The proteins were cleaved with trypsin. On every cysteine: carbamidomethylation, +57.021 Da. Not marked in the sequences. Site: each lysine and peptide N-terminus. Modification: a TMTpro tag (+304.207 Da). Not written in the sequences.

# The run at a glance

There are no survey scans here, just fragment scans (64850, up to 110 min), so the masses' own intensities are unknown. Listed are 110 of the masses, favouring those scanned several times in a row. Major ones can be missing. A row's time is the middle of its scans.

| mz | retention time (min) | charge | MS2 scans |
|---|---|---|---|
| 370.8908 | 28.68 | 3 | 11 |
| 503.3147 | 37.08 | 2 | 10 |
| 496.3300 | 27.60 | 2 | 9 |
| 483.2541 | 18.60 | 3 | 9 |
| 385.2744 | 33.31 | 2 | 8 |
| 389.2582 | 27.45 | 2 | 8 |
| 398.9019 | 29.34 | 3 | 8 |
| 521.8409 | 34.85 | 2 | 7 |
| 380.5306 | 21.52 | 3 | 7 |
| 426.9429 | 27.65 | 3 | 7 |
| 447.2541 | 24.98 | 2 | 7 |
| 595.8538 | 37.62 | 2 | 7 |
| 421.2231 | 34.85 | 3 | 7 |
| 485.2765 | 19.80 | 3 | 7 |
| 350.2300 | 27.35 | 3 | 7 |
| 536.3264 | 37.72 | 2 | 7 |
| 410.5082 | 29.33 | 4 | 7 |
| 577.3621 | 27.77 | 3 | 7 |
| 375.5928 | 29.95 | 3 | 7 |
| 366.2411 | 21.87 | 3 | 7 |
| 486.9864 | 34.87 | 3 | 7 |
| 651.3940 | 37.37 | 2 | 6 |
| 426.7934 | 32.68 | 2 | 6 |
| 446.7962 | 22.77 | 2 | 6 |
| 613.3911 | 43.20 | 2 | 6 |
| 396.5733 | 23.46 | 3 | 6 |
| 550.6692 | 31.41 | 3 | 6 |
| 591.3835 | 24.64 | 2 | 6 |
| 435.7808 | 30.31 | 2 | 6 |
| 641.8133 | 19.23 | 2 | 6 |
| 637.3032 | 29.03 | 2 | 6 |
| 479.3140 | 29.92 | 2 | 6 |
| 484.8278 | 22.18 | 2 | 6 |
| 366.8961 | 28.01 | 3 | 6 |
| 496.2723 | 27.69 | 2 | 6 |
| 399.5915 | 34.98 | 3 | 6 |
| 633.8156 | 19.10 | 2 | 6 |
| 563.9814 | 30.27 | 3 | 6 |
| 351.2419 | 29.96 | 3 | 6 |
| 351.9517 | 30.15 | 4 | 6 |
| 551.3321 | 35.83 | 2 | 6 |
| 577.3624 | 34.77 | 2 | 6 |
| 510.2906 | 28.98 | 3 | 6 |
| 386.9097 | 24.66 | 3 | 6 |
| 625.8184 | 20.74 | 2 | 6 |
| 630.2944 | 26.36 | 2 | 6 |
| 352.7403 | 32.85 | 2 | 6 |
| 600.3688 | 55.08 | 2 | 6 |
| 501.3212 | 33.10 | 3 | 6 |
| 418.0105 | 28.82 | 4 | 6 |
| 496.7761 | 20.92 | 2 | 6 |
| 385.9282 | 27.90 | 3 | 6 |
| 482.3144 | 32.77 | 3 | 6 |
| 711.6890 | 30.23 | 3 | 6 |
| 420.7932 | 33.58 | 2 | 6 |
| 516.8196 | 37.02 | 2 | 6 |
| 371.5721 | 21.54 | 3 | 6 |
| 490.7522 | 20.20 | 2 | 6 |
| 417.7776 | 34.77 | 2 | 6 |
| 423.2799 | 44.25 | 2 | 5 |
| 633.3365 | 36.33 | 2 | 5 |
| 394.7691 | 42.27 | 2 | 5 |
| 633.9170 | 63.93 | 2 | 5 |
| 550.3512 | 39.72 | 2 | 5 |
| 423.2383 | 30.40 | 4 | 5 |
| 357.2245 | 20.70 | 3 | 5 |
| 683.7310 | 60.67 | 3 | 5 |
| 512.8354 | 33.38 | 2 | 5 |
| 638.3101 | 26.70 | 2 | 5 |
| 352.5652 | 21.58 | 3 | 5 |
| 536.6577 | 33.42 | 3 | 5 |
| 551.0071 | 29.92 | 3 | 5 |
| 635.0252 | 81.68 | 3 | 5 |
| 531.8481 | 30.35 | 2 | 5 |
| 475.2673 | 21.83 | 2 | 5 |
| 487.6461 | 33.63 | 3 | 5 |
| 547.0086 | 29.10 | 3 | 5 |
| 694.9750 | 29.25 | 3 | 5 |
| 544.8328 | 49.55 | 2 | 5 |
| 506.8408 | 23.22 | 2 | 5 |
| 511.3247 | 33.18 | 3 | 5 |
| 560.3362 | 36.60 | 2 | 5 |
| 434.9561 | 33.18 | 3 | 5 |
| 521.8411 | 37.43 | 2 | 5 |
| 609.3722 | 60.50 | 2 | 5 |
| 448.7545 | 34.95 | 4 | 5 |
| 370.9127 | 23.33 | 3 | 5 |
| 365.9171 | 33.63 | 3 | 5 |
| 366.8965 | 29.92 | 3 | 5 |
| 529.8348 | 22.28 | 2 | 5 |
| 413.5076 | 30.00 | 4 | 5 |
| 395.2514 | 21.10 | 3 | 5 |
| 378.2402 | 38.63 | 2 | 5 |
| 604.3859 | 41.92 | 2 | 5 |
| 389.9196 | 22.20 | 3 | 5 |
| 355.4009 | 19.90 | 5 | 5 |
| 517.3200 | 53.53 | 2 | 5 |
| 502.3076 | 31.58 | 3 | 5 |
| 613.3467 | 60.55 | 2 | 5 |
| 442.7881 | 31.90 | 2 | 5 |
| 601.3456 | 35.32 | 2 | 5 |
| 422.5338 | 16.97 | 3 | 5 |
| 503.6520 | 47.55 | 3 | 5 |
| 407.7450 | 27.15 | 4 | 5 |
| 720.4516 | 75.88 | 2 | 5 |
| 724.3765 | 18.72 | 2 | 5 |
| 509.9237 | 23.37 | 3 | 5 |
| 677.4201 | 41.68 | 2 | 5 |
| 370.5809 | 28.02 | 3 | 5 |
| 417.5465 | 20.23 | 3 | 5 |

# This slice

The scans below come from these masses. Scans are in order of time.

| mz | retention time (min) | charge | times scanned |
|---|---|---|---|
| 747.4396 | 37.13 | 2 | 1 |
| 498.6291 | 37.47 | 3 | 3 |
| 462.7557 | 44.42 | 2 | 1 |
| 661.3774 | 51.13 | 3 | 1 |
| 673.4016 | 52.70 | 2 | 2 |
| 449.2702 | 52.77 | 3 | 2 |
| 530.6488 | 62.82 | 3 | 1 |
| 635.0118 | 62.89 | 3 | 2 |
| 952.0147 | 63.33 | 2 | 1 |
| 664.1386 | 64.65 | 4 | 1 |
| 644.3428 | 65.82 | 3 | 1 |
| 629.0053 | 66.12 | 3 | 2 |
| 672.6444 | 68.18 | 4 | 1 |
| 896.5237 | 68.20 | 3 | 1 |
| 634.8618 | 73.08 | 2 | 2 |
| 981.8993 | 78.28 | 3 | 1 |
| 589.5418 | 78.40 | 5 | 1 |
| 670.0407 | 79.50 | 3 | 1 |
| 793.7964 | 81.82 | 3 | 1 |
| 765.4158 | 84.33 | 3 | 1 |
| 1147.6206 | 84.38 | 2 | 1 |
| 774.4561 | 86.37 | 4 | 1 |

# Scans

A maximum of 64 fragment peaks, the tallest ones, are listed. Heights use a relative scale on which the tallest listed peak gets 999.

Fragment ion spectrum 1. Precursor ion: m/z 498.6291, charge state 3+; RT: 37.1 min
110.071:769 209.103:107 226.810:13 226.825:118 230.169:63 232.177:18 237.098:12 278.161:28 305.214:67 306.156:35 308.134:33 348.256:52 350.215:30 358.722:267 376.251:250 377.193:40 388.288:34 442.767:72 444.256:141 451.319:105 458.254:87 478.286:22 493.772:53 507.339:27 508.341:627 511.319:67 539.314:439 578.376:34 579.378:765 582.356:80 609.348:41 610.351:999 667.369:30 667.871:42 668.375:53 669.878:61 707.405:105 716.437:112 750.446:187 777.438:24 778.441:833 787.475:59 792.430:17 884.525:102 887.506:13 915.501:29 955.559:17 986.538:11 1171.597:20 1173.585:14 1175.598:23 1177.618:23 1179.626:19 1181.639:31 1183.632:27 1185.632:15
Candidates:
1) AYAPAHAGK, 99%
Peak annotations: 110.071: H immonium, 209.103: AH internal, 305.214: cleaved tag, 306.156: PAH internal, 348.256: a1, 358.722: y4 2+, 376.251: b1, 377.193: APAH internal, 442.767: y6 2+, 451.319: y1, 458.254: b6 2+, 478.286: y7 2+, 493.772: b7 2+, 508.341: y2, 511.319: a2, 539.314: b2, 579.378: y3, 582.356: a3, 610.351: b3, 707.405: b4, 716.437: y4, 750.446: a5, 778.441: b5, 787.475: y5, 884.525: y6, 887.506: a6, 915.501: b6, 955.559: y7, 986.538: b7

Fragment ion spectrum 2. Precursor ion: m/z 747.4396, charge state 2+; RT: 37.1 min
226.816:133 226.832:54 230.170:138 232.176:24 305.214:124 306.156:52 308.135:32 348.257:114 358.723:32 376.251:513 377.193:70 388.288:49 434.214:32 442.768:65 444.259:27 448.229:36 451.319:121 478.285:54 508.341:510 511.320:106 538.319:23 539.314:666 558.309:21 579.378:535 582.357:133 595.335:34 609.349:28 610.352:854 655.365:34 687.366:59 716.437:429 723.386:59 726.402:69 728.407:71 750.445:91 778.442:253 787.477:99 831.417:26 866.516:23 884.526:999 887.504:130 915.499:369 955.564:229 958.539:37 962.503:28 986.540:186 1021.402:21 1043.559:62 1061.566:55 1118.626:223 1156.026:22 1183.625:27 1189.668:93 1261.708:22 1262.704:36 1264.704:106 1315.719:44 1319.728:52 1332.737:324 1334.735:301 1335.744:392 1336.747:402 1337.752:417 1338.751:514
Same neutral mass as scan 1, in a different charge state and at about the same time. Shared peaks include scan 1's y3, y4, y4 2+, y5, y6, y6 2+, y7 and y7 2+.
Candidates:
1) AYAPAHAGK, 99%
Peak annotations: 305.214: cleaved tag, 306.156: PAH internal, 348.257: a1, 358.723: y4 2+, 376.251: b1, 377.193: APAH internal, 434.214: PAHAG internal, 442.768: y6 2+, 451.319: y1, 478.285: y7 2+, 508.341: y2, 511.320: a2, 539.314: b2, 579.378: y3, 582.357: a3, 610.352: b3, 716.437: y4, 750.445: a5, 778.442: b5, 787.477: y5, 884.526: y6, 887.504: a6, 915.499: b6, 955.564: y7, 958.539: a7, 986.540: b7, 1043.559: b8, 1118.626: y8

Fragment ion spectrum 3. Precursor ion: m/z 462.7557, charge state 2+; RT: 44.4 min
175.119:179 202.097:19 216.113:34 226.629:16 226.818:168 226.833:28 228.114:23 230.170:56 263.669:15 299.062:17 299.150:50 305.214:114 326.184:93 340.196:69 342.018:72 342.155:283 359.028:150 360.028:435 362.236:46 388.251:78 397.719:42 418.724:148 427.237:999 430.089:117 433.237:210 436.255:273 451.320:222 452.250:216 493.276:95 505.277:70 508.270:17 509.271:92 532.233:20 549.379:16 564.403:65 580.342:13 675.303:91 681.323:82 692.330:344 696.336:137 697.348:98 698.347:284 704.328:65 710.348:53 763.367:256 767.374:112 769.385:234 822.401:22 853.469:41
Candidates: no confident match

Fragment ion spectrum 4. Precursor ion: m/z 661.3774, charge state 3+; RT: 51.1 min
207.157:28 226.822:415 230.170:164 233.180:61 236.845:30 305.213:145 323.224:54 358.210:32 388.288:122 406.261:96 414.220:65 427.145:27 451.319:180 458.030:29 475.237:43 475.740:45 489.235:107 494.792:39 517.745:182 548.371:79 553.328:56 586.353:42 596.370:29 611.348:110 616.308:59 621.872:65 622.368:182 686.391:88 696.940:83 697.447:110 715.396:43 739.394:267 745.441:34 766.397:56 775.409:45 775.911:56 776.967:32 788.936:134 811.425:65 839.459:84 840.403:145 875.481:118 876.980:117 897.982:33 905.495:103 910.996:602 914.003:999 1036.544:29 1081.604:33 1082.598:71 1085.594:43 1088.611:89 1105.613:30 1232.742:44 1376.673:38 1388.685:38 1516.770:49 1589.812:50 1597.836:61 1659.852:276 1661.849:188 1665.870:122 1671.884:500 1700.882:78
Candidates:
1) TFADKAECK, 99%
Peak annotations: 305.213: cleaved tag, 406.261: b1, 451.319: y1, 553.328: b2, 586.353: b5 2+, 596.370: a3, 611.348: y2, 621.872: b6 2+, 622.368: y5 2+, 686.391: b7 2+, 715.396: y7 2+, 739.394: b4, 766.397: b8 2+, 788.936: y8 2+, 811.425: y4

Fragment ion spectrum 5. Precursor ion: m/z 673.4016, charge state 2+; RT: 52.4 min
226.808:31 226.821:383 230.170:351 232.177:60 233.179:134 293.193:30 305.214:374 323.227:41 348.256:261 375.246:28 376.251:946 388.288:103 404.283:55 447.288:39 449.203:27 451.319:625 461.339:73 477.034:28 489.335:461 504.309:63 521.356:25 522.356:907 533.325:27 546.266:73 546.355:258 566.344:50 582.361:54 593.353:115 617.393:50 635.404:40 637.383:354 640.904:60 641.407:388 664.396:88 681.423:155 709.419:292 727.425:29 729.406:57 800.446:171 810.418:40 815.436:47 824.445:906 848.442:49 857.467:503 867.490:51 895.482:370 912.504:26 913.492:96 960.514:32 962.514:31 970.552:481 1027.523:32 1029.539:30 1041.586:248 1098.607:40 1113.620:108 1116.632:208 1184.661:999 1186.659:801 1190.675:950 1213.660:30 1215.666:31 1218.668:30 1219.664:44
Candidates:
1) ALGYDAK, 99%
Peak annotations: 305.214: cleaved tag, 348.256: a1, 376.251: b1, 449.203: LGYD internal, 451.319: y1, 461.339: a2, 489.335: b2, 522.356: y2, 546.355: b3, 637.383: y3, 664.396: parent-H2O 2+, 681.423: a4, 709.419: b4, 800.446: y4, 824.445: b5, 857.467: y5, 867.490: a6, 895.482: b6, 970.552: y6

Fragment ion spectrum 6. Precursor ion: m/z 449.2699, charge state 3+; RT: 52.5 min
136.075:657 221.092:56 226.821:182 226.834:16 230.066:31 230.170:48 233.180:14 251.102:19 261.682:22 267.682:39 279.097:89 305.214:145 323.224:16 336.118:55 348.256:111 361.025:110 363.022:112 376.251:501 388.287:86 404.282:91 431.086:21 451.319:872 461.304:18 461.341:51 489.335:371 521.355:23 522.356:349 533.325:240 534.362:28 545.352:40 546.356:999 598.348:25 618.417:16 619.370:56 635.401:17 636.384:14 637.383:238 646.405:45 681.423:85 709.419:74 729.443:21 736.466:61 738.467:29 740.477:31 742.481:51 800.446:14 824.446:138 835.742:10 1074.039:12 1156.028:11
Same neutral mass as scan 5, at another charge and at about the same time. The peaks in common include scan 5's b2, b3, b4, b5, y1, y2, y3 and y4.
Candidates:
1) ALGYDAK, 98%
Peak annotations: 136.075: Y immonium, 221.092: GY internal, 251.102: YD-CO internal, 261.682: y2 2+, 279.097: YD internal, 305.214: cleaved tag, 336.118: GYD internal, 348.256: a1, 376.251: b1, 451.319: y1, 461.341: a2, 489.335: b2, 522.356: y2, 546.356: b3, 619.370: y3-H2O, 637.383: y3, 681.423: a4, 709.419: b4, 800.446: y4, 824.446: b5

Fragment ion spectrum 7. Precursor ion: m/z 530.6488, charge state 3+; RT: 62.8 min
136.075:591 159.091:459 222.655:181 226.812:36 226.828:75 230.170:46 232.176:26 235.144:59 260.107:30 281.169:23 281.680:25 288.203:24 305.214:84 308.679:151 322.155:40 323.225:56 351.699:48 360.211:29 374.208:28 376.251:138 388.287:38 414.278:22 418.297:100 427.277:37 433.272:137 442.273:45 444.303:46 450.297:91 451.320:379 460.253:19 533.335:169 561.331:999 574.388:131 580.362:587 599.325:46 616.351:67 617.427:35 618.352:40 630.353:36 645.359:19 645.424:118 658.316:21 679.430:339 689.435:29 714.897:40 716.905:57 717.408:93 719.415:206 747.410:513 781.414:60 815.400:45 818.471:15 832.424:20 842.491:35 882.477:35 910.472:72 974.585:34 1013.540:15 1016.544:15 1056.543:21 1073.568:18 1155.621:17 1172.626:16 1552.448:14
Candidates:
1) LVGALTDGDIRR, 98%
Peak annotations: 222.655: y3 2+, 305.214: cleaved tag, 308.679: y5 2+, 418.297: b1, 427.277: y3-NH3, 444.303: y3, 574.388: b3, 599.325: y5-NH3, 616.351: y5, 617.427: a4, 645.424: b4, 815.400: y7-NH3, 832.424: y7, 974.585: b7, 1016.544: y9, 1056.543: y10-NH3, 1073.568: y10, 1172.626: y11
Probably co-isolated: AGQWYVEK, charge 3, m/z 530.30; its peaks: 433.272: b2, 451.320: y1, 561.331: b3, 580.362: y2, 679.430: y3, 747.410: b4, 842.491: y4, 910.472: b5

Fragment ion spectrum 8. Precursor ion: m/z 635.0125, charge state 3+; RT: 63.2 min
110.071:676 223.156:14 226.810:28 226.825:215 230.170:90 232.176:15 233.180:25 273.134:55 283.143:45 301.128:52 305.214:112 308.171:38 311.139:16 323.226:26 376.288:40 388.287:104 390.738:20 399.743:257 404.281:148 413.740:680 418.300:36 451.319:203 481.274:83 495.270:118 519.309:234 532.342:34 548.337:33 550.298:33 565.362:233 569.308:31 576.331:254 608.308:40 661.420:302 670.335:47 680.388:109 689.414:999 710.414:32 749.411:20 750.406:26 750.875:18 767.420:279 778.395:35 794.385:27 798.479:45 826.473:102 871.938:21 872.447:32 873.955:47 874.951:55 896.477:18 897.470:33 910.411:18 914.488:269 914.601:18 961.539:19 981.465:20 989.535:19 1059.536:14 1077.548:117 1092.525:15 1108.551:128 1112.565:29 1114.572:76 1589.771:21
Candidates:
1) VDGLHYFSDNK, 99%
Peak annotations: 110.071: H immonium, 273.134: HY-CO internal, 283.143: YF-CO internal, 301.128: HY internal, 305.214: cleaved tag, 308.171: GLH internal, 311.139: YF internal, 376.288: a1, 404.281: b1, 413.740: b5 2+, 451.319: y1, 495.270: b6 2+, 519.309: b2, 548.337: a3, 565.362: y2, 576.331: b3, 661.420: a4, 680.388: y3, 689.414: b4, 749.411: y4-H2O, 767.420: y4, 798.479: a5, 826.473: b5, 896.477: y5-H2O, 897.470: y5-NH3, 914.488: y5, 961.539: a6, 989.535: b6, 1059.536: y6-H2O, 1077.548: y6

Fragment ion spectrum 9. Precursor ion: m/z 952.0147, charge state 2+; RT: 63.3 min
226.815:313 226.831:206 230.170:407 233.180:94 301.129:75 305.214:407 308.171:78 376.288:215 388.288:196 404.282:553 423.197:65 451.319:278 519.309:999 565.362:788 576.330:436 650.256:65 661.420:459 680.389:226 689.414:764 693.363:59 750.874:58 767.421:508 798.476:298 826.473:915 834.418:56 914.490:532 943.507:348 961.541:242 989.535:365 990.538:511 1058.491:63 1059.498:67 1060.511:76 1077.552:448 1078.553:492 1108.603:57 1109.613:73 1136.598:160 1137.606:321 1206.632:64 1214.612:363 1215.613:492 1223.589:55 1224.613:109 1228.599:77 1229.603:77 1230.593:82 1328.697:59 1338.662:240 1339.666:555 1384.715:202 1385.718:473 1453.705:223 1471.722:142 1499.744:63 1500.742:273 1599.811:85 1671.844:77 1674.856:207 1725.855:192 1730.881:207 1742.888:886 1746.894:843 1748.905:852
The same neutral mass as scan 8, at another charge and at about the same time. Recurring here: that scan's b5, b6, y1, y2, y3, y4, y5 and y6.
Candidates:
1) VDGLHYFSDNK, 99%
Peak annotations: 301.129: HY internal, 305.214: cleaved tag, 308.171: GLH internal, 376.288: a1, 404.282: b1, 423.197: DGLH internal, 451.319: y1, 519.309: b2, 565.362: y2, 576.330: b3, 661.420: a4, 680.389: y3, 689.414: b4, 767.421: y4, 798.476: a5, 826.473: b5, 914.490: y5, 943.507: parent-NH3 2+, 961.541: a6, 989.535: b6, 1077.552: y6, 1078.553: y6 isotope, 1108.603: a7, 1109.613: a7 isotope, 1136.598: b7, 1214.612: y7, 1215.613: y7 isotope, 1338.662: b9, 1384.715: y9, 1499.744: y10

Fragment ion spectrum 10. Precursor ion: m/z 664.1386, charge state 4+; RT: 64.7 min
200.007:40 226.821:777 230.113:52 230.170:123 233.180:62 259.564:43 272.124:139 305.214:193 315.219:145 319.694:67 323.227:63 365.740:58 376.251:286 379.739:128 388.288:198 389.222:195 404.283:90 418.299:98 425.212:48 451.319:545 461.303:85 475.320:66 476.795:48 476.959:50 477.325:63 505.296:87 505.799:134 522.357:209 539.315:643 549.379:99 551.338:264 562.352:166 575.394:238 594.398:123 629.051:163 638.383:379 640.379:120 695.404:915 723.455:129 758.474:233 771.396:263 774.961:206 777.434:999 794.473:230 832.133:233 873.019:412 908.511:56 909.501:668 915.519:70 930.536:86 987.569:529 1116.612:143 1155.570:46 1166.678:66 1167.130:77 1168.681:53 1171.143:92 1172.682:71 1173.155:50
Candidates:
1) AYVGVDPVKEPIPVRPTAH, 99%
Peak annotations: 272.124: GVD internal, 305.214: cleaved tag, 376.251: b1, 389.222: y7 2+, 425.212: y4, 539.315: b2, 562.352: KE internal, 638.383: b3, 695.404: b4, 758.474: PVKE internal, 774.961: y11 2+, 777.434: y7, 794.473: b5, 873.019: y13 2+, 909.501: b6, 930.536: y14 2+, 987.569: y9, 1116.612: y10

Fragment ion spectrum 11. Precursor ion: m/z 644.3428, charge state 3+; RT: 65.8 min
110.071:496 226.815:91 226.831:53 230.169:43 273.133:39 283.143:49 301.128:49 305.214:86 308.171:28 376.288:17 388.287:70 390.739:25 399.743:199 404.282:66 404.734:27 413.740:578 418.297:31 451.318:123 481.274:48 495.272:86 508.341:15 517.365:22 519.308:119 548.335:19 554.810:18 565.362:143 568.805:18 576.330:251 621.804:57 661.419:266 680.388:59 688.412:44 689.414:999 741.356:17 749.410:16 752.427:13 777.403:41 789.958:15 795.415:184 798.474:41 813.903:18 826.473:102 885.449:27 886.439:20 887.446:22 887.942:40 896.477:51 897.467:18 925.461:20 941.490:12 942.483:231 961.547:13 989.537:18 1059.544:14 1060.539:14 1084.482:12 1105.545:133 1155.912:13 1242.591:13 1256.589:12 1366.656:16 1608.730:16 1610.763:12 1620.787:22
Compared with scan 8, this peptide measures about 27.99 Da heavier. Recurring here: that scan's b4, b5, b5 2+, b6, b6 2+, y1, y2 and y3. Shifted by that mass: that scan's y4 to 795.415, y5 to 942.483, y6 to 1105.545.
Candidates:
1) VDGLHYFS(+27.99)DNK, 90%
Peak annotations: 110.071: H immonium, 273.133: HY-CO internal, 301.128: HY internal, 305.214: cleaved tag, 308.171: GLH internal, 376.288: a1, 404.282: b1, 404.734: b5-H2O 2+, 413.740: b5 2+, 451.318: y1, 495.272: b6 2+, 519.308: b2, 548.335: a3, 565.362: y2, 568.805: b7 2+, 576.330: b3, 621.804: y7 2+, 661.419: a4, 680.388: y3, 689.414: b4, 777.403: y4-H2O, 795.415: y4, 798.474: a5, 826.473: b5, 925.461: y5-NH3, 942.483: y5, 989.537: b6, 1105.545: y6, 1366.656: b9

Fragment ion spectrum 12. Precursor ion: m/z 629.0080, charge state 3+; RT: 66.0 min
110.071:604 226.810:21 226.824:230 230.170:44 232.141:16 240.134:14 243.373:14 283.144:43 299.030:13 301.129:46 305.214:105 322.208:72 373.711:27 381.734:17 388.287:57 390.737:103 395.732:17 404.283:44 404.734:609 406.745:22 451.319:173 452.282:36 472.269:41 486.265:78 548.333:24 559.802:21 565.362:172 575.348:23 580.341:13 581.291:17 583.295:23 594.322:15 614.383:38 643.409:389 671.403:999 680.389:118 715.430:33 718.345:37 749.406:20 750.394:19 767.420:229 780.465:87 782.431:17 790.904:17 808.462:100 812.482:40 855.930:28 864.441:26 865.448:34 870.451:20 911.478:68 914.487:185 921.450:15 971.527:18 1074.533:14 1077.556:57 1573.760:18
Relative to scan 9, the neutral mass is about 18.01 Da lighter. The peaks in common include scan 9's b1, y1, y2, y3, y4, y5 and y6. Shifted by that mass: scan 9's b4 to 671.403, b5 to 808.462, b6 to 971.527.
Candidates:
1) VD(-18.01)GLHYFSDNK, 85%
Peak annotations: 110.071: H immonium, 301.129: HY internal, 305.214: cleaved tag, 395.732: b5-H2O 2+, 404.283: b1, 404.734: b5 2+, 451.319: y1, 486.265: b6 2+, 548.333: y2-NH3, 559.802: b7 2+, 565.362: y2, 643.409: a4, 671.403: b4, 680.389: y3, 749.406: y4-H2O, 750.394: y4-NH3, 767.420: y4, 780.465: a5, 808.462: b5, 914.487: y5, 971.527: b6, 1077.556: y6

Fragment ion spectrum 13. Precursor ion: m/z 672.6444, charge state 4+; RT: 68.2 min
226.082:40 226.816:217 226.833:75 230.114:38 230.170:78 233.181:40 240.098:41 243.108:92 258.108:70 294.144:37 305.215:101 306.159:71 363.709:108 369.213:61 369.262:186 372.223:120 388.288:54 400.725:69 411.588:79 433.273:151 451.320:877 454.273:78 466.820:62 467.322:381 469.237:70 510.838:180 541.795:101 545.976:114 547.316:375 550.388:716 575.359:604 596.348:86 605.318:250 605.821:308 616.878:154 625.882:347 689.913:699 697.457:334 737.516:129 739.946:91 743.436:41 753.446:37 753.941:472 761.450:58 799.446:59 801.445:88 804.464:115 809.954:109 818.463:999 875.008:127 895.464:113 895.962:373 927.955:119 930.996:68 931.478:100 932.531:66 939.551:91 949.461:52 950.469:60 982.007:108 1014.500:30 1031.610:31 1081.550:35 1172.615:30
Candidates:
1) KPVSETQQEINQFVK, 99%
Peak annotations: 230.114: TQ internal, 240.098: QE-H2O internal, 243.108: NQ internal, 258.108: QE internal, 305.215: cleaved tag, 369.262: b1 2+, 451.320: y1, 467.322: b3 2+, 510.838: b4 2+, 550.388: y2, 575.359: b5 2+, 616.878: b6-H2O 2+, 625.882: b6 2+, 689.913: b7 2+, 697.457: y3, 737.516: b1, 753.941: b8 2+, 809.954: b9-NH3 2+, 818.463: b9 2+, 875.008: b10 2+, 939.551: y5

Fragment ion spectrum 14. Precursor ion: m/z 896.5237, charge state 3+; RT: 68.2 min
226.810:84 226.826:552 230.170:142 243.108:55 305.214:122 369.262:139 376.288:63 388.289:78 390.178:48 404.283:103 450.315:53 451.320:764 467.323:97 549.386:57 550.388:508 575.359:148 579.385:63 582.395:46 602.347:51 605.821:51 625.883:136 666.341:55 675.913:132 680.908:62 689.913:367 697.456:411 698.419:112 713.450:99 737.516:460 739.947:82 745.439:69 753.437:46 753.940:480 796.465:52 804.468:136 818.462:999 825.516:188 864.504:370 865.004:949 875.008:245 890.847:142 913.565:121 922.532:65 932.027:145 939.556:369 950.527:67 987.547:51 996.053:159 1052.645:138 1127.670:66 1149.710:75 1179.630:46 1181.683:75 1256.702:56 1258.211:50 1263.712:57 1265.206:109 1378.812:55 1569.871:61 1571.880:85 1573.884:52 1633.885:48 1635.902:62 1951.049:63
Same neutral mass as scan 13, in a different charge state and at about the same time. Shared peaks include that scan's b7 2+, b8 2+, b9 2+, b10 2+, y1, y2, y3 and y5.
Candidates:
1) KPVSETQQEINQFVK, 99%
Peak annotations: 243.108: NQ internal, 305.214: cleaved tag, 369.262: b1 2+, 390.178: NQF internal, 451.320: y1, 467.323: b3 2+, 550.388: y2, 575.359: b5 2+, 625.883: b6 2+, 680.908: b7-H2O 2+, 689.913: b7 2+, 697.456: y3, 737.516: b1, 753.940: b8 2+, 818.462: b9 2+, 825.516: y4, 875.008: b10 2+, 890.847: parent-NH3 3+, 922.532: y5-NH3, 932.027: b11 2+, 939.556: y5, 987.547: b12-NH3 2+, 996.053: b12 2+, 1052.645: y6, 1149.710: b5, 1181.683: y7, 1378.812: b7, 1951.049: y14

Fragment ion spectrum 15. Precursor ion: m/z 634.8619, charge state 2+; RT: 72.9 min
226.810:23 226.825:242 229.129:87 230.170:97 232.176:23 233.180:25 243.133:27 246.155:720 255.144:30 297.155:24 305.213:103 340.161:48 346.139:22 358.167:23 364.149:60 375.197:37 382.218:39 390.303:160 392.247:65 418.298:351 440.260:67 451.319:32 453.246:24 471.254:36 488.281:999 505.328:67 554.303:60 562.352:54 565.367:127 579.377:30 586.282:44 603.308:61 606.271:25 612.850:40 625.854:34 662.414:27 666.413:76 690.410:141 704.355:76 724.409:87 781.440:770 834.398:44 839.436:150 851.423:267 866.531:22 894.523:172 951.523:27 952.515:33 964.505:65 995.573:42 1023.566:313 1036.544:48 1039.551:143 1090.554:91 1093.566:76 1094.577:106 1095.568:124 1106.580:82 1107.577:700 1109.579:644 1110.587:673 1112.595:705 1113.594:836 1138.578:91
Candidates:
1) IFTDLEAR, 99%
Peak annotations: 229.129: y2-NH3, 243.133: LE internal, 246.155: y2, 305.213: cleaved tag, 346.139: FTD-H2O internal, 358.167: y3-NH3, 364.149: FTD internal, 375.197: y3, 390.303: a1, 418.298: b1, 471.254: y4-NH3, 488.281: y4, 565.367: b2, 586.282: y5-NH3, 603.308: y5, 625.854: parent-H2O 2+, 666.413: b3, 704.355: y6, 781.440: b4, 834.398: y7-NH3, 851.423: y7, 866.531: a5, 894.523: b5, 995.573: a6, 1023.566: b6
Probably co-isolated: SLGQFNLDGINPAPR, charge 3, m/z 635.02; its peaks: 440.260: y4, 505.328: b2, 554.303: y5, 562.352: b3, 690.410: b4, 724.409: y7, 839.436: y8, 951.523: b6, 952.515: y9

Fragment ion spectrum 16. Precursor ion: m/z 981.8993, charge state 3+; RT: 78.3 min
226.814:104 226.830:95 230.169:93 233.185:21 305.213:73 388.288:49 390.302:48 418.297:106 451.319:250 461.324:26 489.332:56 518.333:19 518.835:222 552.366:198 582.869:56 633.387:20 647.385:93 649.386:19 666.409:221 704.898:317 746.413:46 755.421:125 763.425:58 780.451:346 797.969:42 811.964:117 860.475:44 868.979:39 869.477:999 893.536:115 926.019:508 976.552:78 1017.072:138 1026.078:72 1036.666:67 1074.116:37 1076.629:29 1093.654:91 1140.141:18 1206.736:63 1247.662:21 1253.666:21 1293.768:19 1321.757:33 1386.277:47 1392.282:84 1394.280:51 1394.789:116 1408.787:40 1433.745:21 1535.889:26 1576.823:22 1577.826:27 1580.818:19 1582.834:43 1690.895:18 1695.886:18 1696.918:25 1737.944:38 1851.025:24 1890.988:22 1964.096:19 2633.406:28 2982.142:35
Candidates:
1) IAKDQEDTLDLISLNNTK, 99%
Peak annotations: 305.213: cleaved tag, 390.302: a1, 418.297: b1, 451.319: y1, 461.324: b3 2+, 489.332: b2, 518.835: b4 2+, 552.366: y2, 582.869: b5 2+, 647.385: b6 2+, 649.386: y3-NH3, 666.409: y3, 704.898: b7 2+, 746.413: b8-H2O 2+, 755.421: b8 2+, 763.425: y4-NH3, 780.451: y4, 811.964: b9 2+, 860.475: b10-H2O 2+, 869.477: b10 2+, 893.536: y5, 926.019: b11 2+, 1017.072: b13-H2O 2+, 1026.078: b13 2+, 1036.666: b4, 1076.629: y7-NH3, 1093.654: y7, 1206.736: y8, 1293.768: b6, 1321.757: y9, 1408.787: b7, 1535.889: y11, 1737.944: b10, 1851.025: b11, 1890.988: y14-NH3

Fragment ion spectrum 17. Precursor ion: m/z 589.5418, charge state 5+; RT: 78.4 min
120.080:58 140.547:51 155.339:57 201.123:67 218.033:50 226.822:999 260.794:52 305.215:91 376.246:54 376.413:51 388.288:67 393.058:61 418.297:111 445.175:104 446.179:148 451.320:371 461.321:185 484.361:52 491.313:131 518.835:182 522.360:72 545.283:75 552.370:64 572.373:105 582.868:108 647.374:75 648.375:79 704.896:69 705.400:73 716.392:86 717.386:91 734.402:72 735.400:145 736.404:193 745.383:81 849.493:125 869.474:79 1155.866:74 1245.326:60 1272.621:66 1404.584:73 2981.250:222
The same neutral mass as scan 16, at another charge and at about the same time. Recurring here: that scan's b3 2+, b4 2+, b5 2+, b6 2+, b7 2+, b10 2+, y1 and y2.
Candidates:
1) IAKDQEDTLDLISLNNTK, 99%
Peak annotations: 305.215: cleaved tag, 418.297: b1, 451.320: y1, 461.321: b3 2+, 518.835: b4 2+, 552.370: y2, 582.868: b5 2+, 647.374: b6 2+, 704.896: b7 2+, 705.400: b7 2+ isotope, 869.474: b10 2+

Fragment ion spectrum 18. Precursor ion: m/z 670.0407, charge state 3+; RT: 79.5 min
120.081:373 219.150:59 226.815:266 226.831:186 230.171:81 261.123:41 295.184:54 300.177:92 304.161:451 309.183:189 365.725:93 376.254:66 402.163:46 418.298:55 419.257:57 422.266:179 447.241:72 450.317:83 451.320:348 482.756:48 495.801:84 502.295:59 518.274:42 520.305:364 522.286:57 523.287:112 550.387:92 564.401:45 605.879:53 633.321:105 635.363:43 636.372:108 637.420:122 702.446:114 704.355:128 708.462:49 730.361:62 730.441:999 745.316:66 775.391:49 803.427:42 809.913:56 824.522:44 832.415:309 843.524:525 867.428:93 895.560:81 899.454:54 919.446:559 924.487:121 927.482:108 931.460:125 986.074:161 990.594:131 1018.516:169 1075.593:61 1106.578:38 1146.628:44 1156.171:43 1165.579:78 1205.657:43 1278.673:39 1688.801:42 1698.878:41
Candidates:
1) NTPIIFVSGAATIDER, 99%
Peak annotations: 120.081: F immonium, 304.161: y2, 402.163: y3-NH3, 419.257: b1, 502.295: b2-H2O, 520.305: b2, 633.321: y5, 702.446: a4, 704.355: y6, 730.441: b4, 775.391: y7, 832.415: y8, 843.524: b5, 919.446: y9, 990.594: b6, 1018.516: y10, 1165.579: y11, 1278.673: y12

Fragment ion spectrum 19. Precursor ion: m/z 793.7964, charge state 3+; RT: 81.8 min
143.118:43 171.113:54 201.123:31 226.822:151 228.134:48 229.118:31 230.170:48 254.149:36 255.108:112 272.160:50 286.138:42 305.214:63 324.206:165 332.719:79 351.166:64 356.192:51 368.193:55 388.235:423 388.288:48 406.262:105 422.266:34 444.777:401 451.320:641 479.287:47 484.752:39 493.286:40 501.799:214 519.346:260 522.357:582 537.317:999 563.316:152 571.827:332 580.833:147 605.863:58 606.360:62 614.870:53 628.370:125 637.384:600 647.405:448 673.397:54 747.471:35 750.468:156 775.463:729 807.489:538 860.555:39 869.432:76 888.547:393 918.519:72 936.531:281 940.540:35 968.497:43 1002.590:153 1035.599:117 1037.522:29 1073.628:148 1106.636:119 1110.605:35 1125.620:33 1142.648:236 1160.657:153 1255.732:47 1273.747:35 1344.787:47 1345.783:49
Candidates:
1) TLQQLNASIAVEGLDAK, 99%
Peak annotations: 143.118: AV-CO internal, 171.113: AV internal, 201.123: SI internal, 228.134: LN internal, 229.118: VE internal, 254.149: ASI-H2O internal, 272.160: ASI internal, 286.138: VEG internal, 305.214: cleaved tag, 356.192: QLN internal, 406.262: b1, 451.320: y1, 519.346: b2, 522.357: y2, 637.384: y3, 647.405: b3, 747.471: a4, 750.468: y4, 775.463: b4, 807.489: y5, 860.555: a5, 888.547: b5, 918.519: y6-H2O, 936.531: y6, 1002.590: b6, 1035.599: y7, 1073.628: b7, 1106.636: y8, 1142.648: b8-H2O, 1160.657: b8, 1255.732: b9-H2O, 1273.747: b9, 1344.787: b10, 1345.783: b10 isotope

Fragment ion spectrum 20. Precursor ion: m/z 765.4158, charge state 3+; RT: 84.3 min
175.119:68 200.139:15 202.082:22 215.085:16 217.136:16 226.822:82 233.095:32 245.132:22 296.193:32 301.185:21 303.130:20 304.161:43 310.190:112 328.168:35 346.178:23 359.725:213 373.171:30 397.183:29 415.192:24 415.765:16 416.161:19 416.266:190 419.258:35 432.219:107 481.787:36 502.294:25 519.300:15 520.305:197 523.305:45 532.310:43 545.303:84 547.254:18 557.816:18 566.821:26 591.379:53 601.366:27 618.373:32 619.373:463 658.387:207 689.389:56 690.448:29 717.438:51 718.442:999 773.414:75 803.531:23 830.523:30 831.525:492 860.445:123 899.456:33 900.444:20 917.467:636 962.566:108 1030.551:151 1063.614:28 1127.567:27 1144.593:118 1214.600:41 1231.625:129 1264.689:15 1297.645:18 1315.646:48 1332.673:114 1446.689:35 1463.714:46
Candidates:
1) NTVVIMTSNLGSDLIQER, 99%
Peak annotations: 175.119: y1, 202.082: SN internal, 215.085: MT-H2O internal, 217.136: IM-CO internal, 233.095: MT internal, 245.132: IM internal, 303.130: TSN internal, 304.161: y2, 328.168: IMT-H2O internal, 346.178: IMT internal, 373.171: LGSD internal, 415.192: y3-NH3, 419.258: b1, 432.219: y3, 502.294: b2-H2O, 520.305: b2, 545.303: y4, 591.379: a3, 601.366: b3-H2O, 619.373: b3, 658.387: y5, 690.448: a4, 718.442: b4, 773.414: y6, 803.531: a5, 831.525: b5, 860.445: y7, 899.456: y8-H2O, 900.444: y8-NH3, 917.467: y8, 962.566: b6, 1030.551: y9, 1063.614: b7, 1127.567: y10-NH3, 1144.593: y10, 1214.600: y11-NH3, 1231.625: y11, 1264.689: b9, 1315.646: y12-NH3, 1332.673: y12, 1446.689: y13-NH3, 1463.714: y13

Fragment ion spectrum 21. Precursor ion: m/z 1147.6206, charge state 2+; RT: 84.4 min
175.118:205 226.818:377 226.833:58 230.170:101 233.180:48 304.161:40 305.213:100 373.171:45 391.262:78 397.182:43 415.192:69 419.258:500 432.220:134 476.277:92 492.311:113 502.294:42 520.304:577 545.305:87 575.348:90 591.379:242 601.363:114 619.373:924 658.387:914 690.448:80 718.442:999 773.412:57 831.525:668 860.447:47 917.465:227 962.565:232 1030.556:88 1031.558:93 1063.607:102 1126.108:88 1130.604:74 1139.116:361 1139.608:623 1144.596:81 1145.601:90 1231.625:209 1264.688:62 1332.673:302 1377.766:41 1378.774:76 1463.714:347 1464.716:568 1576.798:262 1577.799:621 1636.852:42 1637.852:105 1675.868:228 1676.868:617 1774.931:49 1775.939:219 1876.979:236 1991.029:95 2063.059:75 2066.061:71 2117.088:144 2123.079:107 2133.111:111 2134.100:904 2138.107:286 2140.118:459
Same neutral mass as scan 20, at another charge and at about the same time. Recurring here: scan 20's y6, y7, y8, y9, y10, y11, y12 and y13.
Candidates:
1) NTVVIMTSNLGSDLIQER, 99%
Peak annotations: 175.118: y1, 304.161: y2, 305.213: cleaved tag, 373.171: LGSD internal, 391.262: a1, 415.192: y3-NH3, 419.258: b1, 432.220: y3, 492.311: a2, 502.294: b2-H2O, 520.304: b2, 545.305: y4, 591.379: a3, 601.363: b3-H2O, 619.373: b3, 658.387: y5, 690.448: a4, 718.442: b4, 773.412: y6, 831.525: b5, 860.447: y7, 917.465: y8, 962.565: b6, 1030.556: y9, 1031.558: y9 isotope, 1063.607: b7, 1139.116: parent-NH3 2+, 1139.608: parent-NH3 2+ isotope, 1144.596: y10, 1145.601: y10 isotope, 1231.625: y11, 1264.688: b9, 1332.673: y12, 1377.766: b10, 1463.714: y13, 1464.716: y13 isotope, 1576.798: y14, 1636.852: b13, 1675.868: y15, 1774.931: y16

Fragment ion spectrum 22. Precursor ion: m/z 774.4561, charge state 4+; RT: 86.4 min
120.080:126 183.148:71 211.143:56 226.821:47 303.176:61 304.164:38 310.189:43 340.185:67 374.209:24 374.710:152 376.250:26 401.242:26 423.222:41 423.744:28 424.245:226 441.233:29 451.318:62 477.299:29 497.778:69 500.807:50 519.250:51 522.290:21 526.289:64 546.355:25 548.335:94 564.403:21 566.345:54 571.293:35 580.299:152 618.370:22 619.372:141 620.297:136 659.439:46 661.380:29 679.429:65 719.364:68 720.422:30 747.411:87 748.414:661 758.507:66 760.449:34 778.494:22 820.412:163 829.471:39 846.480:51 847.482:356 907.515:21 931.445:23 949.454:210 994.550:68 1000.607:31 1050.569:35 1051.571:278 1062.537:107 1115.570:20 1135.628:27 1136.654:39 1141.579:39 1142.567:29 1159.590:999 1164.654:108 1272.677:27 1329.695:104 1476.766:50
Candidates:
1) QLDVFLDPNDPKVIEQAIK, 90%
Peak annotations: 120.080: F immonium, 451.318: y1, 546.355: b2, 564.403: y2, 661.380: b3, 760.449: b4, 907.515: b5, 1135.628: b7, 1329.695: b9-NH3
Probably co-isolated: ATAAEVFGLPLETVTSEQR, charge 3, m/z 775.09; its peaks: 303.176: y2, 477.299: b2, 519.250: y4, 548.335: b3, 619.372: b4, 620.297: y5, 719.364: y6, 748.414: b5, 820.412: y7, 847.482: b6, 949.454: y8, 994.550: b7, 1051.571: b8, 1062.537: y9, 1159.590: y10, 1164.654: b9, 1272.677: y11, 1476.766: y13

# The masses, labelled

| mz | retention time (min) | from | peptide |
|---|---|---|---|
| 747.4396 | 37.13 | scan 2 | AYAPAHAGK |
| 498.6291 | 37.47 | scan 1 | AYAPAHAGK |
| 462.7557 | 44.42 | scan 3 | unassigned |
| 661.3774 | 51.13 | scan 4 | TFADKAECK |
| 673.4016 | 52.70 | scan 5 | ALGYDAK |
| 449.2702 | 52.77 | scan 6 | ALGYDAK |
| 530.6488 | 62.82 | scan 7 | LVGALTDGDIRR |
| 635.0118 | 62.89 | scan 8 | VDGLHYFSDNK |
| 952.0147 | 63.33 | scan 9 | VDGLHYFSDNK |
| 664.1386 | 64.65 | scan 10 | AYVGVDPVKEPIPVRPTAH |
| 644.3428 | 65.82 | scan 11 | VDGLHYFS(+27.99)DNK |
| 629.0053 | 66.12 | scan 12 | VD(-18.01)GLHYFSDNK |
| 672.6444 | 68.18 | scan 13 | KPVSETQQEINQFVK |
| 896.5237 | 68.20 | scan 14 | KPVSETQQEINQFVK |
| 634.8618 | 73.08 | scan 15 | IFTDLEAR |
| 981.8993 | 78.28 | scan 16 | IAKDQEDTLDLISLNNTK |
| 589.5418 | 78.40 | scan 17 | IAKDQEDTLDLISLNNTK |
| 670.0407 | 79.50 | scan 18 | NTPIIFVSGAATIDER |
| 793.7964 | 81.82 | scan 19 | TLQQLNASIAVEGLDAK |
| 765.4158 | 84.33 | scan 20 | NTVVIMTSNLGSDLIQER |
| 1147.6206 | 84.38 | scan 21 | NTVVIMTSNLGSDLIQER |
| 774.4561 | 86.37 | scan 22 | QLDVFLDPNDPKVIEQAIK |